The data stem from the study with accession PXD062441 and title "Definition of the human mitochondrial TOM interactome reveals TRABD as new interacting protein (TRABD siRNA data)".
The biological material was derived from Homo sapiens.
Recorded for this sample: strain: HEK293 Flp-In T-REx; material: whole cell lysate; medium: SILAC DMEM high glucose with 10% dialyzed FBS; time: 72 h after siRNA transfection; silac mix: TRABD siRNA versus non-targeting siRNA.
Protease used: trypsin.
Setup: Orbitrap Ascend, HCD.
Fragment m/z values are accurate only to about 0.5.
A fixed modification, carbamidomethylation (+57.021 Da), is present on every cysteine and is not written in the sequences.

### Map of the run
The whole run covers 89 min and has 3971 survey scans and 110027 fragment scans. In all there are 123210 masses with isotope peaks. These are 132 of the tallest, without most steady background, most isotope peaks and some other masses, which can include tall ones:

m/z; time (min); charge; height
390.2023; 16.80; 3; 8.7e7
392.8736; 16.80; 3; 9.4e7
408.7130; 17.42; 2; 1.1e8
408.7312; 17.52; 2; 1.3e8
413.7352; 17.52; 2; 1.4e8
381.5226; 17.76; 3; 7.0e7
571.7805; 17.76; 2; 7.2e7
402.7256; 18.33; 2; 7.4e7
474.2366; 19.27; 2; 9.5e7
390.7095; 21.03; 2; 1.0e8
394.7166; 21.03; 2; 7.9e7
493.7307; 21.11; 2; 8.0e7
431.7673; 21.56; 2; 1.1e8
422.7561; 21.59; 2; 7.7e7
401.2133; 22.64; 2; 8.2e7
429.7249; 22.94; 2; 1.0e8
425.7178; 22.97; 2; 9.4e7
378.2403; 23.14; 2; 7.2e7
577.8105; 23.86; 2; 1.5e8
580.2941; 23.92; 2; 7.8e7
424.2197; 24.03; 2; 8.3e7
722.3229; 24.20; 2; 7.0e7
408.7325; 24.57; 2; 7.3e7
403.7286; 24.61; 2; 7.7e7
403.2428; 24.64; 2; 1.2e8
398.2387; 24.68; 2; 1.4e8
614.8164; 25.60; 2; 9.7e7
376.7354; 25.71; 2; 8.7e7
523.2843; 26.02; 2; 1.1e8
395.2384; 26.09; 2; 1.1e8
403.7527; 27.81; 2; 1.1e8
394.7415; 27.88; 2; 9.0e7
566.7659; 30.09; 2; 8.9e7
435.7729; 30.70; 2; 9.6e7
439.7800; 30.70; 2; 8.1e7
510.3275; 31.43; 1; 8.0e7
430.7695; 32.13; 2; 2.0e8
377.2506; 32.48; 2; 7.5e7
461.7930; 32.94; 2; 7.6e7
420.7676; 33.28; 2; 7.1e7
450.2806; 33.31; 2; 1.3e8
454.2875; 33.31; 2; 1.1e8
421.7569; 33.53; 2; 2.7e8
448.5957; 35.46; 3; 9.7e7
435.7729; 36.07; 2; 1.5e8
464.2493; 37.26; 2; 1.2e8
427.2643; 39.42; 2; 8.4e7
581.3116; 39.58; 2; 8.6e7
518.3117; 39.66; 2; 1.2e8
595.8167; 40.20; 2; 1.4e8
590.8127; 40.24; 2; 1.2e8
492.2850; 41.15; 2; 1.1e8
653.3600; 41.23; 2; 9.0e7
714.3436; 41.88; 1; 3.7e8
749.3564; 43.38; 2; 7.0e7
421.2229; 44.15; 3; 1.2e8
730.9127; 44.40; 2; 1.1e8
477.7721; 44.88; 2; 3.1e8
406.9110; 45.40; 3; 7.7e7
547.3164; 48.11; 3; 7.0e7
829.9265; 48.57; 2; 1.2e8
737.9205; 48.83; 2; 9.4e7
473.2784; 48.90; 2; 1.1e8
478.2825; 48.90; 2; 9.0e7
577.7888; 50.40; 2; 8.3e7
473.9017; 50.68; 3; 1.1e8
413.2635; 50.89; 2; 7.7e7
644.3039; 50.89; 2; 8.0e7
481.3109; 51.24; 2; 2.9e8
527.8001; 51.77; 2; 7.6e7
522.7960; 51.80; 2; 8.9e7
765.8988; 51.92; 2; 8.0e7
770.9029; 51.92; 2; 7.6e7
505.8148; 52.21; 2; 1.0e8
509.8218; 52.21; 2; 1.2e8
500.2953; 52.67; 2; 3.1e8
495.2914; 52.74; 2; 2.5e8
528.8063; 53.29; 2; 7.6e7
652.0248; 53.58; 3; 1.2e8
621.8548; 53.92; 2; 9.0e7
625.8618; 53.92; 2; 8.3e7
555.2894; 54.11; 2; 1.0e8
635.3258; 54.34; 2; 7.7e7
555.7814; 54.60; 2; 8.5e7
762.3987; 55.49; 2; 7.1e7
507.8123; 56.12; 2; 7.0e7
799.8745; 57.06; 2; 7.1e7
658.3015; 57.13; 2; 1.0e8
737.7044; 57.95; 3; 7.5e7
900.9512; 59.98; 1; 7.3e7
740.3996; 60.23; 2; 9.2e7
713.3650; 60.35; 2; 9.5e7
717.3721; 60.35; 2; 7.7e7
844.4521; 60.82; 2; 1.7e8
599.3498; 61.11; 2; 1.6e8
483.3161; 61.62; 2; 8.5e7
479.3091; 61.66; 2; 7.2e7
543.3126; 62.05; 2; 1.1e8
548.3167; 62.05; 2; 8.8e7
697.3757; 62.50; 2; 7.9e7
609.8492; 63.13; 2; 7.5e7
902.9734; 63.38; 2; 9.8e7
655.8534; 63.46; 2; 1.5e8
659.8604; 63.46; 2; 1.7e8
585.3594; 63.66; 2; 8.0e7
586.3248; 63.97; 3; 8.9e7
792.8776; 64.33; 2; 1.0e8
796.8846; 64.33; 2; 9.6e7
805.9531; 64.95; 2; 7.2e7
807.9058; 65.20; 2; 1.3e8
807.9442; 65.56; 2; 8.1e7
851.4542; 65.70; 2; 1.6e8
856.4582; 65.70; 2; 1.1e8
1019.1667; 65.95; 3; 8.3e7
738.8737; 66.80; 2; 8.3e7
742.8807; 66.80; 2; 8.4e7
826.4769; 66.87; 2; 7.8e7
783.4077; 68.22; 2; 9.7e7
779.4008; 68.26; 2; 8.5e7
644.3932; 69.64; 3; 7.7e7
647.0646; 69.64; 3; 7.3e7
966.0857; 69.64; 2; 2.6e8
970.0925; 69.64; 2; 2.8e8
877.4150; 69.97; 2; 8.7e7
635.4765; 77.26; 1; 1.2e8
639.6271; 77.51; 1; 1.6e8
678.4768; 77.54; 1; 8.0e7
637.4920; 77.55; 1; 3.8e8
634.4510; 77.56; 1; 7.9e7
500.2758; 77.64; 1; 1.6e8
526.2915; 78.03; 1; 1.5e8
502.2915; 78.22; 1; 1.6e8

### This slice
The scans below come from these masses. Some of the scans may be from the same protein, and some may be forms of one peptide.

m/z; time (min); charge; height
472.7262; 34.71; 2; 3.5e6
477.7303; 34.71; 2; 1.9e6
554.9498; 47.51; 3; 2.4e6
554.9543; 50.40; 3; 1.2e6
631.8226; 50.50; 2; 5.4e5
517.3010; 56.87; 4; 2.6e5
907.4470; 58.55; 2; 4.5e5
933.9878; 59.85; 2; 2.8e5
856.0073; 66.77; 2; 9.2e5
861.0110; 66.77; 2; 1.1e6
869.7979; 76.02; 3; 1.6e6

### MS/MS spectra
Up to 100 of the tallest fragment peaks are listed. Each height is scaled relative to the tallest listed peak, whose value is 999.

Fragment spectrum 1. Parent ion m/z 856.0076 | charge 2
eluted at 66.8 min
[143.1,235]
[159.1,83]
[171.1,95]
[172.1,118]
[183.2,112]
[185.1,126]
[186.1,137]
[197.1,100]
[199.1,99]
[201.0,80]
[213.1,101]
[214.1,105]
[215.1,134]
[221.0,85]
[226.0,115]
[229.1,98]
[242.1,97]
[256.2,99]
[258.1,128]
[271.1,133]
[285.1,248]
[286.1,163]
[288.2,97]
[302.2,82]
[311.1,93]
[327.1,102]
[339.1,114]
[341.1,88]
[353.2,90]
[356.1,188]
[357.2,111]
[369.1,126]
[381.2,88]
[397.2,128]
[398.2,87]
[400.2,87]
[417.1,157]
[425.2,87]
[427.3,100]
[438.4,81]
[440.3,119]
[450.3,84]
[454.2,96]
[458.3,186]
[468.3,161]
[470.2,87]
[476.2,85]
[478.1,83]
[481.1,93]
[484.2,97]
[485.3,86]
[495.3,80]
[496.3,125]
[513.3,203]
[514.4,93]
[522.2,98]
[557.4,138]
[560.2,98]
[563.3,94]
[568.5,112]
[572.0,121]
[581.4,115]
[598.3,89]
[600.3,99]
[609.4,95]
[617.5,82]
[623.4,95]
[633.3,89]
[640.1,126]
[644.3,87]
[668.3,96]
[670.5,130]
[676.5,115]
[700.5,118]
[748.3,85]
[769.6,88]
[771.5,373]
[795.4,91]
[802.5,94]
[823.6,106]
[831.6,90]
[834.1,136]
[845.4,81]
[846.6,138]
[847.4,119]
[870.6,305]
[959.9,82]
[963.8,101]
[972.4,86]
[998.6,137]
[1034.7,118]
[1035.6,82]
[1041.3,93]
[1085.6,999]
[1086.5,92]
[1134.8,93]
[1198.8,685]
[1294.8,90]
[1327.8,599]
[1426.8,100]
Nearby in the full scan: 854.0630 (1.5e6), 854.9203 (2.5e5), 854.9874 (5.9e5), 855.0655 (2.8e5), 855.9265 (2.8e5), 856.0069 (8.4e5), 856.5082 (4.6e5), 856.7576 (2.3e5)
ID: IGNVEISQVTIVGIIR
Match confidence: 0.99
Lower-ranked matches: n/a
Source protein: Replication protein A 32 kDa subunit (RPA2, P15927)
Fragment matches: 288.2 -> y2; 458.3 -> y4; 557.4 -> y5; 670.5 -> y6; 771.5 -> y7; 870.6 -> y8; 998.6 -> y9; 1085.6 -> y10; 1198.8 -> y11; 1327.8 -> y12; 1426.8 -> y13; 171.1 -> b2; 285.1 -> b3; 513.3 -> b5; 440.3 -> y4-H2O; 495.3 -> b5-H2O; 496.3 -> b5-NH3; 143.1 -> a2; 356.1 -> a4; 598.3 -> a6; 514.4 -> b5 iso1; 1086.5 -> y10 iso1

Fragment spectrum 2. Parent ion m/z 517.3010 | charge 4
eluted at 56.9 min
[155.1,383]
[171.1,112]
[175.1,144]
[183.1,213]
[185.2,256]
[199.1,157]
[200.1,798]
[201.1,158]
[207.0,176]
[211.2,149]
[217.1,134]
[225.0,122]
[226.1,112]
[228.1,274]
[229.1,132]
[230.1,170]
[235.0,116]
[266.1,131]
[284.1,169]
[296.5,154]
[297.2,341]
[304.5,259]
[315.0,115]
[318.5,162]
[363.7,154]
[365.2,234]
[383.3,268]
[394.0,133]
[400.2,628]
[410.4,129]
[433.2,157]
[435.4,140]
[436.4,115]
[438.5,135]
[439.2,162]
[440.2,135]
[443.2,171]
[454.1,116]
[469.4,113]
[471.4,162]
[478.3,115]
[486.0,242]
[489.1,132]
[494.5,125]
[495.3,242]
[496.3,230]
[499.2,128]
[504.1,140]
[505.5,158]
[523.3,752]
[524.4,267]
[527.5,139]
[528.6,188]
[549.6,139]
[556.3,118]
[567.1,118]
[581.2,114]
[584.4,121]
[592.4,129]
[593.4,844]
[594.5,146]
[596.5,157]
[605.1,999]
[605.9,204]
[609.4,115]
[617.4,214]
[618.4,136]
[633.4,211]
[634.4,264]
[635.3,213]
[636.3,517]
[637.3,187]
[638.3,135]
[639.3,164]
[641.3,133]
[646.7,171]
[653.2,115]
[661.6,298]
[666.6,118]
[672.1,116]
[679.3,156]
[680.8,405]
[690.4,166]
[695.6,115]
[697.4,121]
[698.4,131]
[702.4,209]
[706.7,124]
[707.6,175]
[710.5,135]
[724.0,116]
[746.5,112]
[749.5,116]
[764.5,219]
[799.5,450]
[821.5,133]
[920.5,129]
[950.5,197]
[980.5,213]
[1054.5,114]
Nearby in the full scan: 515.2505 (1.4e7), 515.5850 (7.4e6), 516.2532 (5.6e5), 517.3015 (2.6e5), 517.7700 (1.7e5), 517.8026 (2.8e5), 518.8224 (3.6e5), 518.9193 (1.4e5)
ID: LR(+10.01)NELQTDK(+8.01)PFIPLVEK(+8.01)
Match confidence: 0.99
Lower-ranked matches: n/a
Source protein: Damage-control phosphatase ARMT1 (ARMT1, Q9H993)
Fragment matches: 155.1 -> y1; 383.3 -> y3; 496.3 -> y4; 593.4 -> y5; 297.2 -> y5 2+; 950.5 -> y8; 523.3 -> b4; 636.3 -> b5; 764.5 -> b6; 980.5 -> b8; 680.8 -> b11 2+; 524.4 -> b4 iso1; 594.5 -> y5 iso1; 637.3 -> b5 iso1

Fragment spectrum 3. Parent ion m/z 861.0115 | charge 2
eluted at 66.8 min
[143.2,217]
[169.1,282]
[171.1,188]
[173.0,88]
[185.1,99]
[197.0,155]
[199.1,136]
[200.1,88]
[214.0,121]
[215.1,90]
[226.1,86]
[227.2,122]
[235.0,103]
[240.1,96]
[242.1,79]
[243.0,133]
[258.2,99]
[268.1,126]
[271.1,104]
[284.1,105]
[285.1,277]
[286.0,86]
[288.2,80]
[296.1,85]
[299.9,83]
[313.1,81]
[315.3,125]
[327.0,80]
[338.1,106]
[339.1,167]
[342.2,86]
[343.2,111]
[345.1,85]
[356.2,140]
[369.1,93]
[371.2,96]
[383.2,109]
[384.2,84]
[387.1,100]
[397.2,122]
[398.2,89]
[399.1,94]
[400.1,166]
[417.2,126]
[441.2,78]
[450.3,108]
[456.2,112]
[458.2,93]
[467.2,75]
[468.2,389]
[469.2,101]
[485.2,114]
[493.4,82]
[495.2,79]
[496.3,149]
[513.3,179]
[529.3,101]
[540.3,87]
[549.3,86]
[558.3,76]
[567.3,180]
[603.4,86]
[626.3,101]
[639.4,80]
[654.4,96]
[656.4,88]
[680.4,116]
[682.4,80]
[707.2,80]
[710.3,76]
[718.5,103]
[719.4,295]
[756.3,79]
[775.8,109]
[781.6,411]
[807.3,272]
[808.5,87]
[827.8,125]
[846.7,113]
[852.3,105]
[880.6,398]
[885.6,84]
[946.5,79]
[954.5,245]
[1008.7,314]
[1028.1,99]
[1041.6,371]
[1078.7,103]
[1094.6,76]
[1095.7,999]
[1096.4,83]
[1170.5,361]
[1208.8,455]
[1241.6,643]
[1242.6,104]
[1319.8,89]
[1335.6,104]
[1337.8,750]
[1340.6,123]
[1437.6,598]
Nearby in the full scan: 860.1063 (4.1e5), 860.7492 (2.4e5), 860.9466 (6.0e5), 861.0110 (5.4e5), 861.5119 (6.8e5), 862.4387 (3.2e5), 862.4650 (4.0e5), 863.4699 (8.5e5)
Compared with scan 1, the neutral mass is about 10.01 Da heavier. Shared peaks include that scan's b2, b3 and b5. Moved by the same mass: that scan's y4 to 468.2, y5 to 567.3, y6 to 680.4, y7 to 781.6, y8 to 880.6.
ID: IGNVEISQVTIVGIIR(+10.01)
Match confidence: 0.99
Lower-ranked matches: n/a
Source protein: Replication protein A 32 kDa subunit (RPA2, P15927)
Fragment matches: 185.1 -> y1; 468.2 -> y4; 567.3 -> y5; 680.4 -> y6; 781.6 -> y7; 880.6 -> y8; 441.2 -> y8 2+; 1008.7 -> y9; 1095.7 -> y10; 1208.8 -> y11; 1337.8 -> y12; 171.1 -> b2; 285.1 -> b3; 513.3 -> b5; 626.3 -> b6; 1041.6 -> b10; 450.3 -> y4-H2O; 1078.7 -> y10-NH3; 1319.8 -> y12-H2O; 268.1 -> b3-NH3; 495.2 -> b5-H2O; 496.3 -> b5-NH3; 143.2 -> a2; 356.2 -> a4; 485.2 -> a5; 852.3 -> parent-H2O 2+; 469.2 -> y4 iso1

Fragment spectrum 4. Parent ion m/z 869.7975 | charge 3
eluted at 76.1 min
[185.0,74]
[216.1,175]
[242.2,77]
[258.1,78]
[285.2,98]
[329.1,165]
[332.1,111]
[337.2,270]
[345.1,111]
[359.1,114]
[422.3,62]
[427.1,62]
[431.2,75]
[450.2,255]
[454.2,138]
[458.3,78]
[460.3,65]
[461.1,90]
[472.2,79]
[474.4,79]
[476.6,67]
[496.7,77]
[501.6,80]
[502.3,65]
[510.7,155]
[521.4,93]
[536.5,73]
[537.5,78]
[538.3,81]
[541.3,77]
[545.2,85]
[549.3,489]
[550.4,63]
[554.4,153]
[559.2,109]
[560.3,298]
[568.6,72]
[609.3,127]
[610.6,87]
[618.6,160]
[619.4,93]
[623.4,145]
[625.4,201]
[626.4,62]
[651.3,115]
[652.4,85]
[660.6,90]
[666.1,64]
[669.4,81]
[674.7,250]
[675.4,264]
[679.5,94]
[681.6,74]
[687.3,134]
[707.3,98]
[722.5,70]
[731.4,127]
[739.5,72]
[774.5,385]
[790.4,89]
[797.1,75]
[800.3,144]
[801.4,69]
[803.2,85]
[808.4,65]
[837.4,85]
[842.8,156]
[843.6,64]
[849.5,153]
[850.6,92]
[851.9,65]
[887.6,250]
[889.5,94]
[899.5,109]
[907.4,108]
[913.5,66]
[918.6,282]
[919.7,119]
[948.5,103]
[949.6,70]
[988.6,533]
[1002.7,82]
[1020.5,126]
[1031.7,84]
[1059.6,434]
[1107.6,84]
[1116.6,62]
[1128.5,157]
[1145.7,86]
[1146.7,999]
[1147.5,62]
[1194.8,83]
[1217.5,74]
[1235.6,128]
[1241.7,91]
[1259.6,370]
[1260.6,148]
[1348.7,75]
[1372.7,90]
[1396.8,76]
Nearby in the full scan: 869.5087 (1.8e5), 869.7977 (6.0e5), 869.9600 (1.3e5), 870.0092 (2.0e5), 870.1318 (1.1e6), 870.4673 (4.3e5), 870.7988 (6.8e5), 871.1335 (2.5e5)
ID: AQHIVPCTISQLLSATLVDEVFR(+10.01)
Match confidence: 0.99
Lower-ranked matches: n/a
Source protein: Replication protein A 32 kDa subunit (RPA2, P15927)
Fragment matches: 185.0 -> y1; 332.1 -> y2; 431.2 -> y3; 560.3 -> y4; 675.4 -> y5; 774.5 -> y6; 887.6 -> y7; 988.6 -> y8; 1059.6 -> y9; 1146.7 -> y10; 1259.6 -> y11; 1372.7 -> y12; 337.2 -> b3; 450.2 -> b4; 549.3 -> b5; 907.4 -> b8; 454.2 -> b8 2+; 1020.5 -> b9; 1107.6 -> b10; 554.4 -> b10 2+; 1235.6 -> b11; 618.6 -> b11 2+; 1348.7 -> b12; 731.4 -> b13 2+; 1241.7 -> y11-H2O; 889.5 -> b8-H2O; 609.3 -> b11-H2O 2+; 722.5 -> b13-H2O 2+; 851.9 -> b16-H2O 2+; 521.4 -> a5; 550.4 -> b5 iso1; 1147.5 -> y10 iso1; 1260.6 -> y11 iso1

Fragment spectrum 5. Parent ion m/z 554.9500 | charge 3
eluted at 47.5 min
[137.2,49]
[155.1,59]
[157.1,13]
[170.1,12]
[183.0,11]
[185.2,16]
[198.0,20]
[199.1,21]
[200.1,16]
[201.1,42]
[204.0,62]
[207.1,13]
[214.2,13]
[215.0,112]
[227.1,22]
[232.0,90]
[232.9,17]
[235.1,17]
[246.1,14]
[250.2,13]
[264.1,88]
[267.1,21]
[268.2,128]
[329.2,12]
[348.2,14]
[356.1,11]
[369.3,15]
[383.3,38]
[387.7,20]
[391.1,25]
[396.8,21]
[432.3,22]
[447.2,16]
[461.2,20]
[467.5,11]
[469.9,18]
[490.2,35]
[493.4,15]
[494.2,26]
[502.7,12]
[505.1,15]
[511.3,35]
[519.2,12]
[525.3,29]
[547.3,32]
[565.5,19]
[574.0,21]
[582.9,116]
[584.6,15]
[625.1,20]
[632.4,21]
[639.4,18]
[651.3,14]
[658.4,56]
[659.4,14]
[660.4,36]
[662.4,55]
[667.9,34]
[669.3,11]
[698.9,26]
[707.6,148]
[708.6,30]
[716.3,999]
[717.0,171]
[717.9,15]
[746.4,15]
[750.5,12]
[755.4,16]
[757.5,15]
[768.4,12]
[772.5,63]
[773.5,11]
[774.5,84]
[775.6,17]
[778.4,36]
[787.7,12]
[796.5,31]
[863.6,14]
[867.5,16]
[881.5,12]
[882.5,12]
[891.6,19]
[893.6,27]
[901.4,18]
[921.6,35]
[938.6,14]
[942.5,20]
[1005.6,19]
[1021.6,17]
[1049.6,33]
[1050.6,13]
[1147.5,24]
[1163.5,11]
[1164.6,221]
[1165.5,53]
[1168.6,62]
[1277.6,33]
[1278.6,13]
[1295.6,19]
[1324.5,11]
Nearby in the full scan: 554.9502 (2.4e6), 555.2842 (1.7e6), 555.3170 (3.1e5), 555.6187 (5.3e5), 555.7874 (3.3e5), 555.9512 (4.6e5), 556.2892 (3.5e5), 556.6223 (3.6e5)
ID: ACPR(+10.01)PEGLNFQDLK(+8.01)
Match confidence: 0.99
Lower-ranked matches: n/a
Source protein: Replication protein A 32 kDa subunit (RPA2, P15927)
Fragment matches: 155.1 -> y1; 268.2 -> y2; 383.3 -> y3; 511.3 -> y4; 658.4 -> y5; 772.5 -> y6; 1168.6 -> y10; 667.9 -> y11 2+; 716.3 -> y12 2+; 796.5 -> y13 2+; 232.0 -> b2; 778.4 -> b7; 707.6 -> y12-H2O 2+; 215.0 -> b2-NH3; 204.0 -> a2; 659.4 -> y5 iso1; 773.5 -> y6 iso1

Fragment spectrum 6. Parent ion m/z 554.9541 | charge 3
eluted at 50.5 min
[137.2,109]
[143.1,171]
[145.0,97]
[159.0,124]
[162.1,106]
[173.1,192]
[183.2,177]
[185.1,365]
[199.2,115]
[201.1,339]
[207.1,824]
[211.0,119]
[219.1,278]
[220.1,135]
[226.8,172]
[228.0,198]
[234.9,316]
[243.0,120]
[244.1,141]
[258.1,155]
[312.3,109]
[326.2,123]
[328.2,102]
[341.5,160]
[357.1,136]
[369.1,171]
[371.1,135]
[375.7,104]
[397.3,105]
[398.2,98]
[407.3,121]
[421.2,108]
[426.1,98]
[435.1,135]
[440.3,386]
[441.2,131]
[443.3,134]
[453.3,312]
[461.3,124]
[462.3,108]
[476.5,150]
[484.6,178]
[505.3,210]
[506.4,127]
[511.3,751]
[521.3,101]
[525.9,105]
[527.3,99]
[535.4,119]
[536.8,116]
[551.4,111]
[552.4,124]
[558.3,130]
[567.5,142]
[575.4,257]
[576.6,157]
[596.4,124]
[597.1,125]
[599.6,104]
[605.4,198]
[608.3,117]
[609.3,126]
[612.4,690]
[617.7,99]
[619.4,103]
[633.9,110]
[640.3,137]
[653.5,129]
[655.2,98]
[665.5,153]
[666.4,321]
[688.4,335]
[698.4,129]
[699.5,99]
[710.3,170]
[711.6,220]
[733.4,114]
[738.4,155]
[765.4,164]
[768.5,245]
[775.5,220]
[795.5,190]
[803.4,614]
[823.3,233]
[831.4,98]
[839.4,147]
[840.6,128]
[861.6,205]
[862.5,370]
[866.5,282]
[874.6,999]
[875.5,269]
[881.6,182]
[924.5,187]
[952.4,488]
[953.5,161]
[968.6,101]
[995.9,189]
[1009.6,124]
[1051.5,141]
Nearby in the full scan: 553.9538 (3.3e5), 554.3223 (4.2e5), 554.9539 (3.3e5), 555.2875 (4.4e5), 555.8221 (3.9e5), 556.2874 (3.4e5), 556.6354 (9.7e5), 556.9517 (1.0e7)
ID: LDSHPCLEVTAAALR(+10.01)
Match confidence: 0.99
Lower-ranked matches: n/a
Source protein: Aminopeptidase B (RNPEP, Q9H4A4)
Fragment matches: 185.1 -> y1; 440.3 -> y4; 511.3 -> y5; 612.4 -> y6; 775.5 -> y14 2+; 453.3 -> b4; 710.3 -> b6; 823.3 -> b7; 952.4 -> b8; 1051.5 -> b9; 201.1 -> a2; 441.2 -> y4 iso1

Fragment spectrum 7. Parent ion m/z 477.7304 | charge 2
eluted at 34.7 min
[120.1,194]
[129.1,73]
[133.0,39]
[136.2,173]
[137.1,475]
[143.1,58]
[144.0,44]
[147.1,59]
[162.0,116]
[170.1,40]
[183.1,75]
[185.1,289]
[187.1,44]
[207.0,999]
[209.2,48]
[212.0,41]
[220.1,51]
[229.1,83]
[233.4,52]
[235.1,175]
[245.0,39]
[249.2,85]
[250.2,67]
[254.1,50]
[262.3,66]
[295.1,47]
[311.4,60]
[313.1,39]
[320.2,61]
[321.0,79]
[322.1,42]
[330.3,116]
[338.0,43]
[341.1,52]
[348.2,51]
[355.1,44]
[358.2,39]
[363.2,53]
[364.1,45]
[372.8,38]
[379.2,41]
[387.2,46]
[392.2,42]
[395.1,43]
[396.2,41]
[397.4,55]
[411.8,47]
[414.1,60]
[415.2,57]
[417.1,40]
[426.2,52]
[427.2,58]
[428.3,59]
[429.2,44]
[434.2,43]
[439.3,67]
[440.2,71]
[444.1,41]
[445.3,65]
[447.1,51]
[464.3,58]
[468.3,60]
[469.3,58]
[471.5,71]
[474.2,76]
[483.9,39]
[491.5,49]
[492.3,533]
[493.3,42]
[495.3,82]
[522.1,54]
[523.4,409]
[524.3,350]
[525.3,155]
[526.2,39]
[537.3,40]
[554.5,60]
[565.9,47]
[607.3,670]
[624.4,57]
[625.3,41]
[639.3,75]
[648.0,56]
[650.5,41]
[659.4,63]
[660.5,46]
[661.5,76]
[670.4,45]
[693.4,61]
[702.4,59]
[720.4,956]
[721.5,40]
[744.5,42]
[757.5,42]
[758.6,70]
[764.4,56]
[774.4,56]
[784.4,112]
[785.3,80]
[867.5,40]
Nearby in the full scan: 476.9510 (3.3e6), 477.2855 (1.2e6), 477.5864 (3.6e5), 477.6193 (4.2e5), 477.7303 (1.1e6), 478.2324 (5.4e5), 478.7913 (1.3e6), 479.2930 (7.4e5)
ID: SFLDSGYR(+10.01)
Match confidence: 0.99
Lower-ranked matches: n/a
Source protein: Vinculin (VCL, P18206)
Fragment matches: 185.1 -> y1; 492.3 -> y4; 607.3 -> y5; 720.4 -> y6; 867.5 -> y7; 235.1 -> b2; 702.4 -> y6-H2O; 445.3 -> b4-H2O; 207.0 -> a2; 320.2 -> a3; 330.3 -> b3-H2O or y2-H2O; 120.1 -> imm(F); 136.2 -> imm(Y); 493.3 -> y4 iso1; 721.5 -> y6 iso1

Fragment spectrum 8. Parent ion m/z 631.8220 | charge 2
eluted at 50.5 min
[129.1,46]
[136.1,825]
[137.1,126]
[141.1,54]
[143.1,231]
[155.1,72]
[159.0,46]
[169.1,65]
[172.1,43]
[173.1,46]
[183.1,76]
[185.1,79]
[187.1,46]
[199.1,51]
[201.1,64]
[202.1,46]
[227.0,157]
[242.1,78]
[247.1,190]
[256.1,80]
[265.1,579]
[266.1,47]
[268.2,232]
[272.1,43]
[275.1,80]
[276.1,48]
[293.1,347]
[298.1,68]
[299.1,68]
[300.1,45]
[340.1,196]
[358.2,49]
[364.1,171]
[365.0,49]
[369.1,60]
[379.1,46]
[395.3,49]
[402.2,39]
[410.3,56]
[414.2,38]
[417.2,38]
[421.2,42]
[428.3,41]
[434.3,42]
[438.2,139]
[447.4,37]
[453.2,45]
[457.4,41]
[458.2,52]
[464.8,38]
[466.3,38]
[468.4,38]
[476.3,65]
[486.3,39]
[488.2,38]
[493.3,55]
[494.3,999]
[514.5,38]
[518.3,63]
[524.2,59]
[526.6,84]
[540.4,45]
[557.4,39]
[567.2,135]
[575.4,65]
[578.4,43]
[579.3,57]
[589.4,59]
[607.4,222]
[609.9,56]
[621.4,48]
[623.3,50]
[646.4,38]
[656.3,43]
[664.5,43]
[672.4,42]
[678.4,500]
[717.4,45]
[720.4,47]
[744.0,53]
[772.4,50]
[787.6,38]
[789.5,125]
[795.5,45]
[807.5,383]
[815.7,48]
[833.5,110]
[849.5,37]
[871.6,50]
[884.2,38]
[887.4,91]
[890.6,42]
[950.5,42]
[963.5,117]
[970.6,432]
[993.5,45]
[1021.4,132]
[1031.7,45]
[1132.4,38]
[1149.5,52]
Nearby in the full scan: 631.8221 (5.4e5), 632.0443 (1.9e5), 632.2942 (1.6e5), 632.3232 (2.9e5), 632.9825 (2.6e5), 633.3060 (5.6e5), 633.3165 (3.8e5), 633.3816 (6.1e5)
ID: EYYEALPELK(+8.01)
Match confidence: 0.99
Lower-ranked matches: n/a
Source protein: Glycogen phosphorylase, liver form (PYGL, P06737)
Fragment matches: 155.1 -> y1; 268.2 -> y2; 494.3 -> y4; 607.4 -> y5; 678.4 -> y6; 340.1 -> y6 2+; 807.5 -> y7; 970.6 -> y8; 293.1 -> b2; 656.3 -> b5; 476.3 -> y4-H2O; 589.4 -> y5-H2O; 789.5 -> y7-H2O; 275.1 -> b2-H2O; 438.2 -> b3-H2O; 567.2 -> b4-H2O; 265.1 -> a2; 136.1 -> imm(Y)

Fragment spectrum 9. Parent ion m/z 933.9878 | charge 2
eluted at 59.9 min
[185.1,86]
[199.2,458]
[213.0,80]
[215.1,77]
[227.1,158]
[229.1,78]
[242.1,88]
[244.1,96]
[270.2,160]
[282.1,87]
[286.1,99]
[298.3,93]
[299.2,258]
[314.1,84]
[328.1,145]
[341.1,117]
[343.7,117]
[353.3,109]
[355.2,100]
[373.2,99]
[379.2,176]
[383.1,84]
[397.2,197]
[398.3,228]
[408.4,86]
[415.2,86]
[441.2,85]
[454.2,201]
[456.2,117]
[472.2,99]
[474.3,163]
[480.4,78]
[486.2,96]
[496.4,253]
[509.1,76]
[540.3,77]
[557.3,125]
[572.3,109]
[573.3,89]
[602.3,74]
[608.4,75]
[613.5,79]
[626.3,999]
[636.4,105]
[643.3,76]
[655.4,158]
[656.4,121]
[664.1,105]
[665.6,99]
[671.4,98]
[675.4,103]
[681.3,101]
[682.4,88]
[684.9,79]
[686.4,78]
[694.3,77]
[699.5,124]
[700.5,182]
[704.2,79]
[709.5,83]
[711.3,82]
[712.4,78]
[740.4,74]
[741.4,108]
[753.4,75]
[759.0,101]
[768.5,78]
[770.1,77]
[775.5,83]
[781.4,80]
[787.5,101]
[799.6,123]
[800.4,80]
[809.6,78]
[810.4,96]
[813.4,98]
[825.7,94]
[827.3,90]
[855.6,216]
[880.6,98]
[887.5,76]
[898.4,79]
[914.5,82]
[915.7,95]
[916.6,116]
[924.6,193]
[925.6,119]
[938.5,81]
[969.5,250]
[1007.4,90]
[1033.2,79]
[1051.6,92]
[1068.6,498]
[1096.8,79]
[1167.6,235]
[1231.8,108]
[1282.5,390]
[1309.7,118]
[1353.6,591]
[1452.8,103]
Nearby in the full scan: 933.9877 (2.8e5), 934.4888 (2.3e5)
ID: LITSVADVVNNDPMVGSK(+8.01)
Match confidence: 0.99
Lower-ranked matches: n/a
Source protein: Glycogen phosphorylase, liver form (PYGL, P06737)
Fragment matches: 242.1 -> y2; 299.2 -> y3; 398.3 -> y4; 626.3 -> y6; 741.4 -> y7; 855.6 -> y8; 969.5 -> y9; 1068.6 -> y10; 1167.6 -> y11; 1282.5 -> y12; 1353.6 -> y13; 1452.8 -> y14; 227.1 -> b2; 328.1 -> b3; 415.2 -> b4; 700.5 -> b7; 799.6 -> b8; 898.4 -> b9; 282.1 -> y3-NH3; 608.4 -> y6-H2O; 397.2 -> b4-H2O; 496.4 -> b5-H2O; 781.4 -> b8-H2O; 880.6 -> b9-H2O; 199.2 -> a2; 800.4 -> b8 iso1

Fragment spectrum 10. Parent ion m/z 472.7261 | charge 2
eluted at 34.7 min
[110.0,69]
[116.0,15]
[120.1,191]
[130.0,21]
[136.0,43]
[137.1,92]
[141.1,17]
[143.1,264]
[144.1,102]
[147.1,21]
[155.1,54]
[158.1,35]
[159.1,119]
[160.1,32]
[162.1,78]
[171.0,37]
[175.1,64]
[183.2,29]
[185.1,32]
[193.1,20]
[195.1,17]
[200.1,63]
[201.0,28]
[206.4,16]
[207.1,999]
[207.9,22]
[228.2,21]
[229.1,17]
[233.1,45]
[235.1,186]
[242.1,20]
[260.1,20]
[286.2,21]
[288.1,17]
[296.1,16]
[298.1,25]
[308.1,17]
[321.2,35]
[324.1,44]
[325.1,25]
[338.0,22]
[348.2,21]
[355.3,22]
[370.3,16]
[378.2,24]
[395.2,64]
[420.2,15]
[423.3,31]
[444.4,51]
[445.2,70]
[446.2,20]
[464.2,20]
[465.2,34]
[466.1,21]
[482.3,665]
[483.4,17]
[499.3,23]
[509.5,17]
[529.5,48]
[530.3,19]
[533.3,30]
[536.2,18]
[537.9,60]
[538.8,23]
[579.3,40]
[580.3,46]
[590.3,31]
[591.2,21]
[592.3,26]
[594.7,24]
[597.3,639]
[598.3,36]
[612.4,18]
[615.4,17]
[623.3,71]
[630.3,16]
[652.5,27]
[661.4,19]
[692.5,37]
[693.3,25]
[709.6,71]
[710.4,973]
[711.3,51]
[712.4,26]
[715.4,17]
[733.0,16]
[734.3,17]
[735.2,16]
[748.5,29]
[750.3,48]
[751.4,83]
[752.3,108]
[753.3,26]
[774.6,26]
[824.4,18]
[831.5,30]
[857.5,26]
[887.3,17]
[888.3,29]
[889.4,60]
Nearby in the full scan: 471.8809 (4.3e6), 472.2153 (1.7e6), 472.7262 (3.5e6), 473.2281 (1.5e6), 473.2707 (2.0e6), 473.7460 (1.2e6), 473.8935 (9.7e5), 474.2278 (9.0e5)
Compared with scan 7, the neutral mass is about 10.01 Da lighter. Shared peaks include scan 7's b2. Shifted by that mass: scan 7's y1 to 175.1, y4 to 482.3, y5 to 597.3, y6 to 710.4, y7 to 857.5.
ID: SFLDSGYR
Match confidence: 0.99
Lower-ranked matches: n/a
Source protein: Vinculin (VCL, P18206)
Fragment matches: 175.1 -> y1; 395.2 -> y3; 482.3 -> y4; 597.3 -> y5; 710.4 -> y6; 857.5 -> y7; 235.1 -> b2; 348.2 -> b3; 158.1 -> y1-NH3; 321.2 -> y2-NH3; 378.2 -> y3-NH3; 580.3 -> y5-NH3; 445.2 -> b4-H2O; 752.3 -> b7-H2O; 207.1 -> a2; 120.1 -> imm(F); 136.0 -> imm(Y); 446.2 -> b4-H2O iso1; 483.4 -> y4 iso1; 598.3 -> y5 iso1; 711.3 -> y6 iso1; 753.3 -> b7-H2O iso1

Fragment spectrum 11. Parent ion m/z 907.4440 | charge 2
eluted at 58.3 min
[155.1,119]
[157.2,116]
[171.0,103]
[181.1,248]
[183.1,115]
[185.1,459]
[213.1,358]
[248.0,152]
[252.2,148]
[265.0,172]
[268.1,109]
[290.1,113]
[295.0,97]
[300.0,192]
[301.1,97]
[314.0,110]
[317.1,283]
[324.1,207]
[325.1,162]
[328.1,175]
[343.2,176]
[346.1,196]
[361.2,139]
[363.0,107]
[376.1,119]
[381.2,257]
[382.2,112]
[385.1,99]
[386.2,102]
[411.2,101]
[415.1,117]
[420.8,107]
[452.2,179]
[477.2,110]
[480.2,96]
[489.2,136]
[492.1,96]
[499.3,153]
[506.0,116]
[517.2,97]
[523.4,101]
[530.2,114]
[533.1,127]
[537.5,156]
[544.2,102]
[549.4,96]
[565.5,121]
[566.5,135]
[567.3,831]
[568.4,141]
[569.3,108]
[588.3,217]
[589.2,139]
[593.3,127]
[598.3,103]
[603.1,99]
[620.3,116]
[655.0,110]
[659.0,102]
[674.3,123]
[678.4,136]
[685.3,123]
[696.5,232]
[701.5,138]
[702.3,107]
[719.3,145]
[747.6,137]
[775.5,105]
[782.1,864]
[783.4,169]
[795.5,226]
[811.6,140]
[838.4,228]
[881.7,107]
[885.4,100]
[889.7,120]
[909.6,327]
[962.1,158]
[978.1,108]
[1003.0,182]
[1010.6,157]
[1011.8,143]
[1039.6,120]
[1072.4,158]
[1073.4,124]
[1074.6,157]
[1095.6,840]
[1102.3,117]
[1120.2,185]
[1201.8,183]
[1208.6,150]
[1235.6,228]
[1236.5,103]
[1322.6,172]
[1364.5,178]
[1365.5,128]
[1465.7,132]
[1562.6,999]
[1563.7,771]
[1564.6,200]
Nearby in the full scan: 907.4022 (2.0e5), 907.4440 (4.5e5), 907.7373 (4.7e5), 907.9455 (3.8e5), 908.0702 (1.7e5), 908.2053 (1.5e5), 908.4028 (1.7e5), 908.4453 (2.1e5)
ID: EYAQNIWNVEPSDLK(+8.01)
Match confidence: 0.99
Lower-ranked matches: n/a
Source protein: Glycogen phosphorylase, liver form (PYGL, P06737)
Fragment matches: 155.1 -> y1; 268.1 -> y2; 567.3 -> y5; 696.5 -> y6; 795.5 -> y7; 909.6 -> y8; 1095.6 -> y9; 1208.6 -> y10; 1322.6 -> y11; 492.1 -> b4; 719.3 -> b6; 346.1 -> b3-H2O; 588.3 -> b5-H2O; 701.5 -> b6-H2O; 568.4 -> y5 iso1

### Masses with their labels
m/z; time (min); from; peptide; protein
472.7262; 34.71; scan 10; SFLDSGYR; VCL
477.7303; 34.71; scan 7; SFLDSGYR(+10.01); VCL
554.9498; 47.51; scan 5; ACPR(+10.01)PEGLNFQDLK(+8.01); RPA2
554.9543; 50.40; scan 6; LDSHPCLEVTAAALR(+10.01); RNPEP
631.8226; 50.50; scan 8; EYYEALPELK(+8.01); PYGL
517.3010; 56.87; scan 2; LR(+10.01)NELQTDK(+8.01)PFIPLVEK(+8.01); ARMT1
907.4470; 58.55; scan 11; EYAQNIWNVEPSDLK(+8.01); PYGL
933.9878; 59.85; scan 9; LITSVADVVNNDPMVGSK(+8.01); PYGL
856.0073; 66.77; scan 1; IGNVEISQVTIVGIIR; RPA2
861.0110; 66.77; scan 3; IGNVEISQVTIVGIIR(+10.01); RPA2
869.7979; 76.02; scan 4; AQHIVPCTISQLLSATLVDEVFR(+10.01); RPA2

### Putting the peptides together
- Scans 1, 3, 4 and 5: 3 peptides of Replication protein A 32 kDa subunit (RPA2, P15927). These scans cover residues 43-81 and 218-231 of its 270 residues.
- Scans 8, 9 and 11: 3 peptides of Glycogen phosphorylase, liver form (PYGL, P06737). These scans cover residues 623-640, 731-740 and 820-834 of its 847 residues.